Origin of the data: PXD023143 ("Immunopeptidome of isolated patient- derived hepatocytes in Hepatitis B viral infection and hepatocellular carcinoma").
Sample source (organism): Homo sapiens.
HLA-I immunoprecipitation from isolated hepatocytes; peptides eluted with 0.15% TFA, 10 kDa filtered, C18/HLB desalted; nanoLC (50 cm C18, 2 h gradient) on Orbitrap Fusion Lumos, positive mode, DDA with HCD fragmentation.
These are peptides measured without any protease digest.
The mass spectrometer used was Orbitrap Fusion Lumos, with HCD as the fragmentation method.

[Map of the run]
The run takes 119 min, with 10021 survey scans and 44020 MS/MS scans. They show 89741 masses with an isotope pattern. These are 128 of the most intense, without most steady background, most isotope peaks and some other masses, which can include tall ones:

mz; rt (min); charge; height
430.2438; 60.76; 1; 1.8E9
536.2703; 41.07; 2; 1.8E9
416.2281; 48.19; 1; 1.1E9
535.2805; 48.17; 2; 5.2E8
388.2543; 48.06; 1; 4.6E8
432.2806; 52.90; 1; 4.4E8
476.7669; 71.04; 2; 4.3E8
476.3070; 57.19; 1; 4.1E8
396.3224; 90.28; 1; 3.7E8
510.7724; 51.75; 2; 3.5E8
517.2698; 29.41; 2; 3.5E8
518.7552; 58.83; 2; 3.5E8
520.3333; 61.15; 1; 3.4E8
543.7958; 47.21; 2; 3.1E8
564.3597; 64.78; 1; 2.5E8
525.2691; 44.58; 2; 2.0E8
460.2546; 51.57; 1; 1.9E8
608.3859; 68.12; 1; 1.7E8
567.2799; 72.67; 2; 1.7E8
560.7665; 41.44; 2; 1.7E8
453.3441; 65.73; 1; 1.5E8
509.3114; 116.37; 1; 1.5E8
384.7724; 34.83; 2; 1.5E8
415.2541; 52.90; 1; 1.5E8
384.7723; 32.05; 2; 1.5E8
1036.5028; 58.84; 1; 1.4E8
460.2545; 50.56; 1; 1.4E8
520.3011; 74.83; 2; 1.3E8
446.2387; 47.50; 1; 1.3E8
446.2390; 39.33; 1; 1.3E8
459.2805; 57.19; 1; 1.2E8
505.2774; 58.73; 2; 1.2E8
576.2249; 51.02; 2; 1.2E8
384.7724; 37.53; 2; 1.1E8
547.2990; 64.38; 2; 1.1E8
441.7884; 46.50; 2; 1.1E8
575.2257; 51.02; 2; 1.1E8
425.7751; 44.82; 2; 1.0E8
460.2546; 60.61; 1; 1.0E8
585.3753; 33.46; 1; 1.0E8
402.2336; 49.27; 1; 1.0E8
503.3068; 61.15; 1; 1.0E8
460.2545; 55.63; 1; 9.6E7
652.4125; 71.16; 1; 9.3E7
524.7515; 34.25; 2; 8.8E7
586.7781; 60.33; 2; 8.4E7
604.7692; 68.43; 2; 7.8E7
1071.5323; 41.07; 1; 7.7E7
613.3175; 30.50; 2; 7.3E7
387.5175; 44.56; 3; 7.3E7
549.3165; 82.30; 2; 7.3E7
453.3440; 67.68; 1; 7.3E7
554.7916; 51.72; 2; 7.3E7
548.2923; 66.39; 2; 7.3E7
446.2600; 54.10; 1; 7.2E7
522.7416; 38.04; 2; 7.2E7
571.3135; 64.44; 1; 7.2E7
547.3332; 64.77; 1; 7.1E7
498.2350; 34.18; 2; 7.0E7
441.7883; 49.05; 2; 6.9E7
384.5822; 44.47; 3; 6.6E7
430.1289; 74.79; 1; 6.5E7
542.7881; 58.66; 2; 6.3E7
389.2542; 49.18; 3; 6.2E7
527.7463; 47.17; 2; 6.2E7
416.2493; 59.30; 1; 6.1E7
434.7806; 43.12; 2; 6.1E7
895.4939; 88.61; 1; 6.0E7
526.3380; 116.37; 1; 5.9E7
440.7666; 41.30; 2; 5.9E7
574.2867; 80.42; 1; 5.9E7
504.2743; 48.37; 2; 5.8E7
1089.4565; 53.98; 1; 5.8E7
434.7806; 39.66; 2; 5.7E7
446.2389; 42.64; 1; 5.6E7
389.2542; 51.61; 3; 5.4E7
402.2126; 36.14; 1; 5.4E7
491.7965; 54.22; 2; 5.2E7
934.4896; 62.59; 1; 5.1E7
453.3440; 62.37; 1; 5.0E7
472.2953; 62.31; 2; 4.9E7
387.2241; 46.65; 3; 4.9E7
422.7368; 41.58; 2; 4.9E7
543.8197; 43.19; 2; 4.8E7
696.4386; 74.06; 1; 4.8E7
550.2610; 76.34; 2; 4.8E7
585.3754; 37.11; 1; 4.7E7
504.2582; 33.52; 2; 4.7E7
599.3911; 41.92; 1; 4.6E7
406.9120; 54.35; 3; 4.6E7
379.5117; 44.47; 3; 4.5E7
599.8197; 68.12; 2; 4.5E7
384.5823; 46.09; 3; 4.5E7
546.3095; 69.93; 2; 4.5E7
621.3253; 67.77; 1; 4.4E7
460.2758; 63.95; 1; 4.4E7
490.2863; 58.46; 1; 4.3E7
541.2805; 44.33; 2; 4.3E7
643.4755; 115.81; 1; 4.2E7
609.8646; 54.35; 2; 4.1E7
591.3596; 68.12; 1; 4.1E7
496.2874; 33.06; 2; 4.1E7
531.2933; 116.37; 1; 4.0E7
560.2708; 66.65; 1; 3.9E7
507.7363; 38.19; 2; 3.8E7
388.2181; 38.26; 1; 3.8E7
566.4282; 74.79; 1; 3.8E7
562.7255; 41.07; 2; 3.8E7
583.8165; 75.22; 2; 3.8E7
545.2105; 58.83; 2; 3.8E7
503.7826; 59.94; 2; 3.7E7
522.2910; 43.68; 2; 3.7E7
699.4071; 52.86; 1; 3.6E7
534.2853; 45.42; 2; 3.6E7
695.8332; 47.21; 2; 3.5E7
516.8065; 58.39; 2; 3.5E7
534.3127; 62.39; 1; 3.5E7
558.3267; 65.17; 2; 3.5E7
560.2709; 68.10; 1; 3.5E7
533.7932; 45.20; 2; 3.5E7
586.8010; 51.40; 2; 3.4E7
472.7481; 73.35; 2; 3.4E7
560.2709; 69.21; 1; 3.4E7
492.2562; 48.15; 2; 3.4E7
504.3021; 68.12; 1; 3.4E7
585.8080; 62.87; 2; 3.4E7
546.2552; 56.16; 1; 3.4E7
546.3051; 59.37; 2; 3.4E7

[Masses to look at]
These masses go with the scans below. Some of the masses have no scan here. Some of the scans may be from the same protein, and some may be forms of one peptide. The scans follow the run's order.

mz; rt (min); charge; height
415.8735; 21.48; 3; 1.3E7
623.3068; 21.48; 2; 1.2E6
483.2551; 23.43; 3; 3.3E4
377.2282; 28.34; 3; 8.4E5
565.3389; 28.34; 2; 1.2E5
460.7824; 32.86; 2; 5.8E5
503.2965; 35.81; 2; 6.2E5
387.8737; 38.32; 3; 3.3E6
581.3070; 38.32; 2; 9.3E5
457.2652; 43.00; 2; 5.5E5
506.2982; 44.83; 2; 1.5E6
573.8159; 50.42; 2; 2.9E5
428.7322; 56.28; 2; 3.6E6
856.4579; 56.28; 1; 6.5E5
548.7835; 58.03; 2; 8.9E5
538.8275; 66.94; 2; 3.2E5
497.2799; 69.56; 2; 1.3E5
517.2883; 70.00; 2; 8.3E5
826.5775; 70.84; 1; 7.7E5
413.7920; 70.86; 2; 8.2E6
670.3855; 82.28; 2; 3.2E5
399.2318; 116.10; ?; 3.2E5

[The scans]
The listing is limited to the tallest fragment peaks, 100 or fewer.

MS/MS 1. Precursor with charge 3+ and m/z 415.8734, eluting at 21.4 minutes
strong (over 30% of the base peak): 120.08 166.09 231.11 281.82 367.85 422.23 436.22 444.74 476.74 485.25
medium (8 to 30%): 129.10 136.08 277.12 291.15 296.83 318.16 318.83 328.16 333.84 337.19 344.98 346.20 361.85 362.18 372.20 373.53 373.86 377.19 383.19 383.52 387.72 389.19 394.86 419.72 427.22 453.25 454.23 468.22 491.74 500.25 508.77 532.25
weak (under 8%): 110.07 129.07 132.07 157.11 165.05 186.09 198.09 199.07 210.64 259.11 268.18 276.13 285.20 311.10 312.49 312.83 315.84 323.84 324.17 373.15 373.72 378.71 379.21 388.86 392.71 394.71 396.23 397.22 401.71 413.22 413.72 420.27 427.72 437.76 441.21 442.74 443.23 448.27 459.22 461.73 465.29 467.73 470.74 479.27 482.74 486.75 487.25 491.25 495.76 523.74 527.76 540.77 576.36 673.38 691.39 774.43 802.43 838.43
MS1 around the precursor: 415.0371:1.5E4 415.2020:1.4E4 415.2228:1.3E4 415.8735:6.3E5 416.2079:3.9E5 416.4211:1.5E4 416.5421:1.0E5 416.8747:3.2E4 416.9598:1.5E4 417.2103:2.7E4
Annotation: y1+ +F (166.09), b2+ +RK (285.20), b3+ +Y (448.27), b4+ +K (576.36), b5+ +D (691.39), b5++ (346.20), b6+ +M(+15.99) (838.43), b6++ (419.72), b7++ +N (476.74), b8++ +Q (540.77), y2-H2O+ (276.13), y2-NH3+ (277.12), b2-NH3+ (268.18), b5-H2O+ (673.38), b5-H2O++ (337.19), b6-CH4SO+ (774.43), b7-H2O++ (467.73), b7-NH3++ (468.22), b8-NH3++ (532.25), a3+ (420.27), imm F (120.08), imm Y (136.08)
Putative peptide: RKYKDM(+15.99)NQF - 99%

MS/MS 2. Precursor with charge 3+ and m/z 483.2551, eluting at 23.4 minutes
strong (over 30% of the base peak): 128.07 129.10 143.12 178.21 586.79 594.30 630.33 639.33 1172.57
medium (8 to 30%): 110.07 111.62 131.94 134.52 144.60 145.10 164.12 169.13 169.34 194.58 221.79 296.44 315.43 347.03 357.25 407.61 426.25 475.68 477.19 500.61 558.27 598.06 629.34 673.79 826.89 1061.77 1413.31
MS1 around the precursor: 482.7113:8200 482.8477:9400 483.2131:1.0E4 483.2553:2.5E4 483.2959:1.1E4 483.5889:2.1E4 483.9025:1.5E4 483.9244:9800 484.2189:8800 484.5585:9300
Annotation: none
Putative peptide: unknown

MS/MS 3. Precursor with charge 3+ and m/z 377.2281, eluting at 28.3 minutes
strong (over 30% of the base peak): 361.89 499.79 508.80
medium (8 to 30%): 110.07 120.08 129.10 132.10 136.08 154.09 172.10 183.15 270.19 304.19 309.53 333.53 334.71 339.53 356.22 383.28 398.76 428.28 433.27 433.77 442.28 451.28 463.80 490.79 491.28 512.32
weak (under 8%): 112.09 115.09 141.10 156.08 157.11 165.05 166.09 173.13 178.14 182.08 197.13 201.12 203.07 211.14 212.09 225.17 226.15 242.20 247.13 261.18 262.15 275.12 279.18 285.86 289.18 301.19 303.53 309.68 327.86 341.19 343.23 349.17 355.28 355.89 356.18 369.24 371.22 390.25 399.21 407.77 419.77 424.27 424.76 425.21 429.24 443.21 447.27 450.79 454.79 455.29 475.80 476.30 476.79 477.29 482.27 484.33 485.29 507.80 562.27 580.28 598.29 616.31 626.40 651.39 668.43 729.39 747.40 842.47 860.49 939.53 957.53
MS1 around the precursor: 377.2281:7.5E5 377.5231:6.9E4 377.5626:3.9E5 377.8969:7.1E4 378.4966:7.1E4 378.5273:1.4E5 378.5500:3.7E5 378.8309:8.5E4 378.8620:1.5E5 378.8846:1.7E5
Annotation: y1+ +L (132.10), y2+ +D (247.13), y5++ +RKS (309.68), y6+ +E (747.40), y7+ +I (860.49), b2+ +RL (270.19), b3+ +I (383.28), b4+ +E (512.32), b5+ +R (668.43), b5++ (334.71), b6++ +K (398.76), b7++ +S (442.28), b8++ +D (499.79), y6-H2O+ (729.39), y7-H2O+ (842.47), b5-NH3+ (651.39), b6-NH3++ (390.25), b7-H2O++ (433.27), b7-NH3++ (433.77), b8-H2O++ (490.79), b8-NH3++ (491.28), a2+ (242.20), a3+ (355.28), a4+ (484.33), prec-H2O+++ (371.22), LIE internal (356.22), imm R-NH3 (112.09)
Putative peptide: RLIERKSDL - 99%

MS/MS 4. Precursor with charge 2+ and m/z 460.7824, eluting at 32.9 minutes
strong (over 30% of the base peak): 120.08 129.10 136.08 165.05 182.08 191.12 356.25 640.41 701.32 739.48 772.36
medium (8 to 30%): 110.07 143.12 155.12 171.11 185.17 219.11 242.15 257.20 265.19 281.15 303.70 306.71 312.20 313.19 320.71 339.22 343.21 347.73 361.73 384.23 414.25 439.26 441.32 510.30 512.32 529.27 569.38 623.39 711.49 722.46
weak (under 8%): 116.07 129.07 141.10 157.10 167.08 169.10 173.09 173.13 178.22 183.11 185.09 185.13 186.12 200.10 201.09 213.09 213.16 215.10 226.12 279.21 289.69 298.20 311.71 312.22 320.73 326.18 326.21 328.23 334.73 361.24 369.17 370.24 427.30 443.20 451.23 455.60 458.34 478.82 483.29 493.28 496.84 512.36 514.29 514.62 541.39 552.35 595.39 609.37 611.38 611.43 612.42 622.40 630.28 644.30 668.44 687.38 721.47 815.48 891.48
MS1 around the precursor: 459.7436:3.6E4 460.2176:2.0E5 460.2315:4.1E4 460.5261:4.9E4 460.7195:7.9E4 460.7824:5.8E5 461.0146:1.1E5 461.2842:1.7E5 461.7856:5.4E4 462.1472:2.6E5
Annotation: y1+ +Y (182.08), y2+ +V (281.15), b2+ +KK (257.20), b3+ +A (328.23), b4+ +L (441.32), b5+ +Q (569.38), b6+ +A (640.41), b6++ (320.71), b7+ +V (739.48), b7++ (370.24), b5-NH3+ (552.35), b6-H2O+ (622.40), b6-NH3+ (623.39), b6-H2O++ (311.71), b6-NH3++ (312.20), b7-H2O+ (721.47), b7-NH3+ (722.46), b7-H2O++ (361.24), b7-NH3++ (361.73), a6+ (612.42), a7+ (711.49), ALQ internal (313.19), ALQA internal (384.23), imm Y (136.08)
Putative peptide: KKALQAVY - 99%
Probable co-eluting peptide: FAGDDAPRA [z=2] - b2+ (219.11), y3+ (343.21), y4+ (414.25), y5+ (529.27), y6+ (644.30), y7+ (701.32), y8+ (772.36)

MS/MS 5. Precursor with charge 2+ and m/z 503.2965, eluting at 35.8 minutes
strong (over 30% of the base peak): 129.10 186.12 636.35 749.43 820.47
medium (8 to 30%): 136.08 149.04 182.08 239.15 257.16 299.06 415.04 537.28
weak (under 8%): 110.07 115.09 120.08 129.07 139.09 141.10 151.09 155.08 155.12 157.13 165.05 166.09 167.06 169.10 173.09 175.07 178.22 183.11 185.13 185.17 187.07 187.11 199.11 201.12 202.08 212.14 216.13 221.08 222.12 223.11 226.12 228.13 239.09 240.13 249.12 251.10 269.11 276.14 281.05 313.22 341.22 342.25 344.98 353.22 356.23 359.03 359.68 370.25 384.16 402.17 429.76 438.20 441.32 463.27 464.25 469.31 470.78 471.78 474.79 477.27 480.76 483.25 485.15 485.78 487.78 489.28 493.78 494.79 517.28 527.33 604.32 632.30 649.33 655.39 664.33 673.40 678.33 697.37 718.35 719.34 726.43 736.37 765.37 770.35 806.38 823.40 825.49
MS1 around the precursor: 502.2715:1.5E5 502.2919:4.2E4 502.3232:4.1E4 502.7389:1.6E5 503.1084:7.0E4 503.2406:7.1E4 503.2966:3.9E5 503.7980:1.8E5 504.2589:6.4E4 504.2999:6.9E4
Annotation: y1+ +F (166.09), y4+ +SRQ (537.28), y5+ +V (636.35), y6+ +I (749.43), y7+ +A (820.47), y8++ +K (474.79), b2+ +GK (186.12), b3+ +A (257.16), b4+ +I (370.25), b5+ +V (469.31), y2-H2O+ (276.14), b2-NH3+ (169.10), b3-H2O+ (239.15), b3-NH3+ (240.13), b4-NH3+ (353.22), a4+ (342.25), a5+ (441.32), prec-NH3++ (494.79), AI-CO internal (157.13), AI internal (185.13), VS internal (187.11), KAI internal (313.22), imm F (120.08)
Putative peptide: GKAIVSRQF - 99%

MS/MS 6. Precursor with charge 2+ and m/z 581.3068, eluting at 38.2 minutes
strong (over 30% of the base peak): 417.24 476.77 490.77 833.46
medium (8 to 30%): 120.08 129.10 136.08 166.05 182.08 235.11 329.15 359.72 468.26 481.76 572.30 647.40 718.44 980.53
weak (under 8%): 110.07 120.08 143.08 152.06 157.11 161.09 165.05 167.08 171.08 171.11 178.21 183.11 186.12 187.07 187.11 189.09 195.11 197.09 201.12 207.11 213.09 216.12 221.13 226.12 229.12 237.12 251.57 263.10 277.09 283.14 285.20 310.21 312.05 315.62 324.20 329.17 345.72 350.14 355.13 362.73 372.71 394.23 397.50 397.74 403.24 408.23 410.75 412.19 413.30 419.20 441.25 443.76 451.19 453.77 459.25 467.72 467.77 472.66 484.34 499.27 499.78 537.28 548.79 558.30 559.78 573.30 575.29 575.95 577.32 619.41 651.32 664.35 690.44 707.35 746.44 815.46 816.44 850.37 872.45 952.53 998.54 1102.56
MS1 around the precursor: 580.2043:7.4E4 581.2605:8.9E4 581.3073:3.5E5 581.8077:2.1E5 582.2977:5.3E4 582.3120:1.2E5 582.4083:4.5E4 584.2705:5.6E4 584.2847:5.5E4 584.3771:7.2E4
Annotation: y1+ +Y (182.08), y2+ +F (329.15), b2+ +RK (285.20), b3+ +K (413.30), b4+ +A (484.34), b5+ +Y (647.40), b5++ (324.20), b6+ +A (718.44), b6++ (359.72), b7+ +D (833.46), b7++ (417.24), b8+ +F (980.53), b8++ (490.77), b7-H2O+ (815.46), b7-NH3+ (816.44), b7-H2O++ (408.23), b8-H2O++ (481.76), a5+ (619.41), a6+ (690.44), a8+ (952.53), prec-H2O++ (572.30), AD internal (187.07), AY-CO internal (207.11), AY internal (235.11), DF internal (263.10), YAD internal (350.14), imm F (120.08), imm Y (136.08)
Putative peptide: RKKAYADFY - 99%

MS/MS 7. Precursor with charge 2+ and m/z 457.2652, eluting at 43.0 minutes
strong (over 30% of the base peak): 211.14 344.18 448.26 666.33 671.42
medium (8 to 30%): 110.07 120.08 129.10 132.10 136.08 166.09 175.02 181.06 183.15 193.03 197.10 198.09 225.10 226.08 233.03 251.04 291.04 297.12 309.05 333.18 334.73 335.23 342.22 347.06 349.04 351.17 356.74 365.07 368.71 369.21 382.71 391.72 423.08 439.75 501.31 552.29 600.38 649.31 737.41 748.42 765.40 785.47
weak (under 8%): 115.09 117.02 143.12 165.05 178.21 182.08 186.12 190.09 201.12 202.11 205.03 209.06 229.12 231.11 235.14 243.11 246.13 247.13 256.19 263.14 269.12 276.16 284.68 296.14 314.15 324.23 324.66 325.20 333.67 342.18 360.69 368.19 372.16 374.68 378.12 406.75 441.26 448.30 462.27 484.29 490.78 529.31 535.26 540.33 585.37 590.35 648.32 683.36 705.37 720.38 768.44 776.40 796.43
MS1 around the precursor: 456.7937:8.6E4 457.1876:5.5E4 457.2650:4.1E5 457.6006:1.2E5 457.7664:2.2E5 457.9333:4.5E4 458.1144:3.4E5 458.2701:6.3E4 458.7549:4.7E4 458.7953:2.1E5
Annotation: y1+ +L (132.10), y4+ +RNV (501.31), y5+ +V (600.38), y6+ +A (671.42), y7+ +N (785.47), b2+ +QN (243.11), b3+ +A (314.15), b6+ +VRN (683.36), b6++ (342.18), b7++ +V (391.72), y4-NH3+ (484.29), y7-NH3+ (768.44), b2-H2O+ (225.10), b2-NH3+ (226.08), b3-H2O+ (296.14), b3-NH3+ (297.12), b5-NH3+ (552.29), b5-H2O++ (276.16), b6-NH3+ (666.33), b6-H2O++ (333.18), b6-NH3++ (333.67), b7-NH3+ (765.40), b7-H2O++ (382.71), prec-H2O++ (448.26), NAVR internal (441.26)
Putative peptide: QNAVRNVL - 99%

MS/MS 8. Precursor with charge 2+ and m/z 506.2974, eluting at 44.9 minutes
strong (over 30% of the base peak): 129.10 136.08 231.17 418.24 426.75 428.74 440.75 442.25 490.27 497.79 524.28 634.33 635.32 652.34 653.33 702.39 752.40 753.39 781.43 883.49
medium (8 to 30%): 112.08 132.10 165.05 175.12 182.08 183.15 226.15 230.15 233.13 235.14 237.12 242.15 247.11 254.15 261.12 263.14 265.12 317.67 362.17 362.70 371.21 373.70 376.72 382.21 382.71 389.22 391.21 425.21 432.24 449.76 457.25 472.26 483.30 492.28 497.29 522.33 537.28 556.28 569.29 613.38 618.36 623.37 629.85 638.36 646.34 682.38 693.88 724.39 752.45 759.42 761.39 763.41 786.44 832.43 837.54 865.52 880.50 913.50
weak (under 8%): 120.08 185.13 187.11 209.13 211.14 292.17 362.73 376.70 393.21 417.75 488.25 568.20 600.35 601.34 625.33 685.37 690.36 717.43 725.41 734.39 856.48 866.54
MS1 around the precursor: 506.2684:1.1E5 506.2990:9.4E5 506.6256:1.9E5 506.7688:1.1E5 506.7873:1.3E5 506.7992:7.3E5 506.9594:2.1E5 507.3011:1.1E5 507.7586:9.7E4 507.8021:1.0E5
Annotation: y1+ +L (132.10), y2+ +V (231.17), y4+ +KY (522.33), y5+ +T (623.37), y6+ +Y (786.44), y7+ +P (883.49), y7++ (442.25), b2+ +KP (226.15), b3+ +Y (389.22), b4+ +T (490.27), b5+ +K (618.36), b6+ +Y (781.43), b6++ (391.21), b7+ +V (880.50), b7++ (440.75), b2-NH3+ (209.13), b3-H2O+ (371.21), b4-H2O+ (472.26), b4-NH3++ (237.12), b5-H2O+ (600.35), b5-NH3+ (601.34), b6-H2O+ (763.41), b6-H2O++ (382.21), b6-NH3++ (382.71), b7-NH3++ (432.24), prec-H2O++ (497.29), prec-NH3++ (497.79), PYT internal (362.17), YTK internal (393.21), TKYV internal (492.28), YTKY internal (556.28), PYTKY internal (653.33), PYTKYV internal (752.40), imm Y (136.08)
Putative peptide: KPYTKYVL - 99%

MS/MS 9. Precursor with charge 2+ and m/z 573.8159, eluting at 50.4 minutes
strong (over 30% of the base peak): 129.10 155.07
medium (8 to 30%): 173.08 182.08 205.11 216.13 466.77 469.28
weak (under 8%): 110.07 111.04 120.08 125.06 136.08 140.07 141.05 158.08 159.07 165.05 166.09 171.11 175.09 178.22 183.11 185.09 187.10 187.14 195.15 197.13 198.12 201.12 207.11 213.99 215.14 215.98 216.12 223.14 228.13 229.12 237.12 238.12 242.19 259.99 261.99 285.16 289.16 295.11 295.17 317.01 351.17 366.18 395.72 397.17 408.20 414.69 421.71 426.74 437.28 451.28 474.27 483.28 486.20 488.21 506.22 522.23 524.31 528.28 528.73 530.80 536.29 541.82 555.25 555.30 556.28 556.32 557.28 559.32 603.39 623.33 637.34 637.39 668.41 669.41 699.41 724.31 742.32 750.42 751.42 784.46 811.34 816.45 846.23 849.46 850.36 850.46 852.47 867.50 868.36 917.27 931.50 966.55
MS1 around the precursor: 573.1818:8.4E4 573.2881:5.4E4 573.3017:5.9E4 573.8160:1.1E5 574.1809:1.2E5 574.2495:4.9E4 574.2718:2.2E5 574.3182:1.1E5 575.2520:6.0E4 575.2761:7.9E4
Annotation: y1+ +Y (182.08), y2+ +I (295.17), y4+ +KT (524.31), y5+ +L (637.39), y6+ +F (784.46), y7+ +M(+15.99) (931.50), b2+ +SK (216.13), b5+ +M(+15.99)FL (623.33), b6+ +K (751.42), b7+ +T (852.47), b7++ (426.74), b8++ +I (483.28), y7-CH4SO+ (867.50), b2-H2O+ (198.12), b5-CH4SO+ (559.32), b8-H2O++ (474.27), prec-CH4SO++ (541.82), imm F (120.08), imm Y (136.08)
Putative peptide: SKM(+15.99)FLKTIY - 99%

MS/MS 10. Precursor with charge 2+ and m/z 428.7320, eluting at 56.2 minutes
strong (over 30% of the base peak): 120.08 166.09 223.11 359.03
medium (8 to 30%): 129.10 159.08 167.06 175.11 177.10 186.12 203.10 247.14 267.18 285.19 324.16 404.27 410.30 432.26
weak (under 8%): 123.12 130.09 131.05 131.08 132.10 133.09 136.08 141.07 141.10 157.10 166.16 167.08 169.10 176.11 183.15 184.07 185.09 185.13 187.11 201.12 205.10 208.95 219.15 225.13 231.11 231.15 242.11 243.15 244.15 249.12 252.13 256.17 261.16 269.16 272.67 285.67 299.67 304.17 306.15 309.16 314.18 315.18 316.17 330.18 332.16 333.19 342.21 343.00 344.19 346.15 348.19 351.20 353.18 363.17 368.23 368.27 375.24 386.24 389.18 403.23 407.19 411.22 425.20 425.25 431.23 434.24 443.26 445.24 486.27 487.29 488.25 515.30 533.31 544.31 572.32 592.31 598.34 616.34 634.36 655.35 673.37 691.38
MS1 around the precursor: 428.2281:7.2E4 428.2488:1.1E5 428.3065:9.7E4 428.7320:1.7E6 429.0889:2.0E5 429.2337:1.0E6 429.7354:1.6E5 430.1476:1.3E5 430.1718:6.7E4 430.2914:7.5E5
Annotation: y1+ +F (166.09), y2+ +G (223.11), y3+ +T (324.16), y4+ +T (425.20), b2+ +GK (186.12), b3+ +V (285.19), b4+ +F (432.26), b5+ +T (533.31), b6+ +T (634.36), b7+ +G (691.38), y2-H2O+ (205.10), y3-H2O+ (306.15), y4-H2O+ (407.19), b2-NH3+ (169.10), b3-H2O+ (267.18), b5-H2O+ (515.30), b6-H2O+ (616.34), b7-H2O+ (673.37), a4+ (404.27), TG-CO internal (131.08), TG-H2O internal (141.07), TG internal (159.08), TT-CO internal (175.11), TT-H2O internal (185.09), TT internal (203.10), VF-CO internal (219.15), FT-H2O internal (231.11), VF internal (247.14), FT internal (249.12), VFT-H2O internal (330.18), VFT internal (348.19), KVF internal (375.24), imm F (120.08)
Putative peptide: GKVFTTGF - 99%

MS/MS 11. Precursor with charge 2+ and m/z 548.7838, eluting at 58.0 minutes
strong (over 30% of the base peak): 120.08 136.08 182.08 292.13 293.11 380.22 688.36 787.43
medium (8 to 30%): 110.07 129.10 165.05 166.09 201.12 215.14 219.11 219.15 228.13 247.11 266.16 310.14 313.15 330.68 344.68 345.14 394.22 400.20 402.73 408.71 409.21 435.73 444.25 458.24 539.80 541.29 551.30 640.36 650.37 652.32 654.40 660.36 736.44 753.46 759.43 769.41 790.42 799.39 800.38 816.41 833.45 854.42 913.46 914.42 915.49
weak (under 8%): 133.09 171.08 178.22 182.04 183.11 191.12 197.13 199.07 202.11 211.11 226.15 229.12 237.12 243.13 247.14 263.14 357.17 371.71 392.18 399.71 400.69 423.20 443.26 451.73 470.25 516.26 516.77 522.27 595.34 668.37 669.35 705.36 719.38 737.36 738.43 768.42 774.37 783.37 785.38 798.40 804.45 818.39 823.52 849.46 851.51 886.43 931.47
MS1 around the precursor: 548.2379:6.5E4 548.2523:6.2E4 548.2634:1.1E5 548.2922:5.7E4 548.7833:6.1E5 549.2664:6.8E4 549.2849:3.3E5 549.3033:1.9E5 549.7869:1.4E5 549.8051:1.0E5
Annotation: y1+ +Y (182.08), y2+ +Q (310.14), y3+ +V (409.21), b2+ +HK (266.16), b4+ +GF (470.25), b5+ +A (541.29), b6+ +F (688.36), b6++ (344.68), b7+ +V (787.43), b7++ (394.22), b8+ +Q (915.49), b8++ (458.24), y2-H2O+ (292.13), y2-NH3+ (293.11), y3-NH3+ (392.18), b7-H2O+ (769.41), a6+ (660.36), a7+ (759.43), FA-CO internal (191.12), FA internal (219.11), FV-CO internal (219.15), VQ internal (228.13), FV internal (247.14), GFAF internal (423.20), imm H (110.07), imm F (120.08), imm Y (136.08)
Putative peptide: HKGFAFVQY - 99%

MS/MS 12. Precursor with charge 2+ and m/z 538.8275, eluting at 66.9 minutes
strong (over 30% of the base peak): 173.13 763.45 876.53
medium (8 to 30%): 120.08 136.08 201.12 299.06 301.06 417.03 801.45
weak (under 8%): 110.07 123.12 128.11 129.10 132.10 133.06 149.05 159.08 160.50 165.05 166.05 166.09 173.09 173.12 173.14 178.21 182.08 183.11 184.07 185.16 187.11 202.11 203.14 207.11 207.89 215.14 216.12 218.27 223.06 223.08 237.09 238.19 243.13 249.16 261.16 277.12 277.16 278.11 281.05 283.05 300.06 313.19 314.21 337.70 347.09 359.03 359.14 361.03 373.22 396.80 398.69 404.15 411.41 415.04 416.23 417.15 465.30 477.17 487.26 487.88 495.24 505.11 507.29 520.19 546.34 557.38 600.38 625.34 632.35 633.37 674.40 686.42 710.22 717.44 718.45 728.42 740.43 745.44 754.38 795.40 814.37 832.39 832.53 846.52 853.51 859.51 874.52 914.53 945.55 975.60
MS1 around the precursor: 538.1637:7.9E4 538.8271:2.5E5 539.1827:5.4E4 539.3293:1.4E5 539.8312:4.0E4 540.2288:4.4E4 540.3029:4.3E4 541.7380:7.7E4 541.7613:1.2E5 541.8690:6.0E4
Annotation: y1+ +L (132.10), y2+ +A (203.14), y5+ +RIQ (600.38), y6+ +Y (763.45), y7+ +I (876.53), y8+ +V (975.60), b2+ +TV (201.12), b3+ +I (314.21), b5+ +YR (633.37), b7+ +IQ (874.52), b8+ +A (945.55), y3-H2O+ (313.19), y7-NH3+ (859.51), b2-H2O+ (183.11), a2+ (173.13), a7+ (846.52), IYRI internal (546.34), imm Y (136.08)
Putative peptide: TVIYRIQAL - 99%
Probable co-eluting peptide: YIDEGRLVL [z=2] - b2+ (277.16), y5+ (557.38), y6+ (686.42), y7+ (801.45), y8+ (914.53)

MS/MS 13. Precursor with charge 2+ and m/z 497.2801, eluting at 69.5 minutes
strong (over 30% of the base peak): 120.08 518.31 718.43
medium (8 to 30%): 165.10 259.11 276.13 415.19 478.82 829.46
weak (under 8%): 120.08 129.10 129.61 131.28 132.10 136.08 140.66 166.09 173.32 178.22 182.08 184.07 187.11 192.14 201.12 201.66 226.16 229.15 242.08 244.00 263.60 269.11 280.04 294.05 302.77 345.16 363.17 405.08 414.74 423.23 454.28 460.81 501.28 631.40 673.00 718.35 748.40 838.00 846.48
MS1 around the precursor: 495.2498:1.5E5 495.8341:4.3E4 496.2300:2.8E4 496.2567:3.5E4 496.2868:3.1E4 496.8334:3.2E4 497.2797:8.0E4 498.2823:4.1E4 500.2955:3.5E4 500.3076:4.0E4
Annotation: y1+ +F (166.09), y4+ +PRV (518.31), y5+ +I (631.40), y6+ +S (718.43), y7+ +Q (846.48), b2+ +FQ (276.13), b3+ +S (363.17), b7++ (414.74), y4-NH3+ (501.28), y7-NH3+ (829.46), b2-NH3+ (259.11), b3-H2O+ (345.16), SI internal (201.12), SIPR internal (454.28), imm F (120.08)
Putative peptide: FQSIPRVF - 99%

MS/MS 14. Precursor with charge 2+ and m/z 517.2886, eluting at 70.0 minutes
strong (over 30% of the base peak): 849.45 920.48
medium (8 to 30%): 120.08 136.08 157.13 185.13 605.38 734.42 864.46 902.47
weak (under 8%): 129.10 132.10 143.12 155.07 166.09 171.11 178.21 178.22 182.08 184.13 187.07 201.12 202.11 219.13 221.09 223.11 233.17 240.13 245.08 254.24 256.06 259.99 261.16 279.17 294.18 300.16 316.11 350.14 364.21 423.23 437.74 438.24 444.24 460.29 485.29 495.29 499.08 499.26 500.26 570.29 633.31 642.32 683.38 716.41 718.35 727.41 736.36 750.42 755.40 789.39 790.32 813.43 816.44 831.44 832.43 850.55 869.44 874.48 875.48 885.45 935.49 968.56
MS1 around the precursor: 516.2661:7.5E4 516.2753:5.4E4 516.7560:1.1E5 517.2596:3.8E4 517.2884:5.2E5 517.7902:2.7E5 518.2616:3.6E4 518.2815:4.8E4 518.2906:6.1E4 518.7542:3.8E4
Annotation: y1+ +L (132.10), y2+ +F (279.17), y5+ +GRL (605.38), y6+ +E (734.42), y7+ +D (849.45), y8+ +A (920.48), b2+ +IA (185.13), b3+ +D (300.16), b6+ +EGR (642.32), b7+ +L (755.40), b8+ +F (902.47), y2-H2O+ (261.16), y6-H2O+ (716.41), y7-H2O+ (831.44), y7-NH3+ (832.43), b8-NH3+ (885.45), a2+ (157.13), a7+ (727.41), a8+ (874.48), AD internal (187.07), DE internal (245.08), ADE internal (316.11), imm F (120.08)
Putative peptide: IADEGRLFL - 99%

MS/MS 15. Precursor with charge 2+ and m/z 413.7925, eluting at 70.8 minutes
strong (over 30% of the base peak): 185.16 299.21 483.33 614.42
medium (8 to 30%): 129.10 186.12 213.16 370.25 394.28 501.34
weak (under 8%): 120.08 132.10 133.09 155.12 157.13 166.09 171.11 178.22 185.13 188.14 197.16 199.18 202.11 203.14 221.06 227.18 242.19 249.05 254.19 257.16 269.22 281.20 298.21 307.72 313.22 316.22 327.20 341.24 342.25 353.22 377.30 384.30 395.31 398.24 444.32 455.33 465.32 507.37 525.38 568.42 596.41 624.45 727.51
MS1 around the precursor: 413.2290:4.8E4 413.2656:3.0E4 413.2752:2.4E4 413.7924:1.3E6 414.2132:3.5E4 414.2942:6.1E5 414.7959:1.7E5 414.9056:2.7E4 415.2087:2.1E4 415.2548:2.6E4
Annotation: y1+ +L (132.10), y2+ +A (203.14), y3+ +I (316.22), y4+ +K (444.32), y5+ +G (501.34), y6+ +I (614.42), y6++ (307.72), y7+ +I (727.51), b2+ +VI (213.16), b6+ (624.45), y2-H2O+ (185.13), y3-H2O+ (298.21), a2+ (185.16), IG internal (171.11), GK internal (186.12), II-CO internal (199.18), II internal (227.18), KI internal (242.19), IGK internal (299.21), KIA internal (313.22), GKIA internal (370.25)
Putative peptide: VIIGKIAL - 90% / LVLGLKAL - 5%

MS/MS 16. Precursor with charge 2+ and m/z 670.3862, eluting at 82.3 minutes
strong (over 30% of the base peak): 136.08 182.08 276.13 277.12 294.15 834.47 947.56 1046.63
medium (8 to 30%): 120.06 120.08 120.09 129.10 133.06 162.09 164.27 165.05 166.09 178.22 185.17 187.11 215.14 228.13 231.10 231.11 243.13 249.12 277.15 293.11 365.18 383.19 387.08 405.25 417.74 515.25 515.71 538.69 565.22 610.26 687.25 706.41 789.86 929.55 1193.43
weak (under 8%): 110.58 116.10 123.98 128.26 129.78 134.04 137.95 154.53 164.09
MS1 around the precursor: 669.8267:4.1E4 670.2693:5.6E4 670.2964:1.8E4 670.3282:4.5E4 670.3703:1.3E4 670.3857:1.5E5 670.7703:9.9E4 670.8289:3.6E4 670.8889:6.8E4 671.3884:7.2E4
Annotation: y1+ +F (166.09), y2+ +Q (294.15), b3+ +KYL (405.25), b6+ +TSL (706.41), b7+ +Q (834.47), b7++ (417.74), b8+ +L (947.56), b9+ +V (1046.63), y2-H2O+ (276.13), y2-NH3+ (277.12), b8-H2O+ (929.55), LT internal (215.14), VQ internal (228.13), YL internal (277.15), imm F (120.08), imm Y (136.08)
Putative peptide: KYLTSLQLVQF - 85% / KYLSTLQLVQF - 10%

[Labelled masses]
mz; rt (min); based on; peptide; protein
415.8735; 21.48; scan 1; RKYKDM(+15.99)NQF; HDLBP
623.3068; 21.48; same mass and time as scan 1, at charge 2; RKYKDM(+15.99)NQF; HDLBP
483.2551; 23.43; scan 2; unlabelled; -
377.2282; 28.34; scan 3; RLIERKSDL; TMEM30A
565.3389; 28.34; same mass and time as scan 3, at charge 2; RLIERKSDL; TMEM30A
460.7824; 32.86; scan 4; KKALQAVY; CFB
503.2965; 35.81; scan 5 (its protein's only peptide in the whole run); GKAIVSRQF; ARCN1 (rests on one peptide)
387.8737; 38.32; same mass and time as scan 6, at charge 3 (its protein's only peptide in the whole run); RKKAYADFY; COX6C (rests on one peptide)
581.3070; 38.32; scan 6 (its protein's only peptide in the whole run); RKKAYADFY; COX6C (rests on one peptide)
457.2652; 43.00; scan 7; QNAVRNVL; CPSF1
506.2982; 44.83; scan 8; KPYTKYVL; PTPRC
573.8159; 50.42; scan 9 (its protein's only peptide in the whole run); SKM(+15.99)FLKTIY; RAPGEF5 (rests on one peptide)
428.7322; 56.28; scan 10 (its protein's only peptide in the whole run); GKVFTTGF; CORO1B (rests on one peptide)
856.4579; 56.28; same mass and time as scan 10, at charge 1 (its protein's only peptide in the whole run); GKVFTTGF; CORO1B (rests on one peptide)
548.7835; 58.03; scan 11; HKGFAFVQY; HNRNPC (or a close relative)
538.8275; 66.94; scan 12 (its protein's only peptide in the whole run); TVIYRIQAL; PROS1 (rests on one peptide)
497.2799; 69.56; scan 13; FQSIPRVF; PTPRC
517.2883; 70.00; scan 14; IADEGRLFL; PTPRC
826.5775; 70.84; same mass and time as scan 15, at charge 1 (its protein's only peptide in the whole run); VIIGKIAL; VAPB (rests on one peptide)
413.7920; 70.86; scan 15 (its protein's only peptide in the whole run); VIIGKIAL; VAPB (rests on one peptide)
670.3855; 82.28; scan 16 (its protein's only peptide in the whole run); KYLTSLQLVQF; ELOVL7 (rests on one peptide)
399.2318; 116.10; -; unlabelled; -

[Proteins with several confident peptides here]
- Scans 8, 13 and 14: 3 peptides of Receptor-type tyrosine-protein phosphatase C (PTPRC, P08575). These scans cover residues 450-457, 646-654 and 657-664 of its 1306 residues.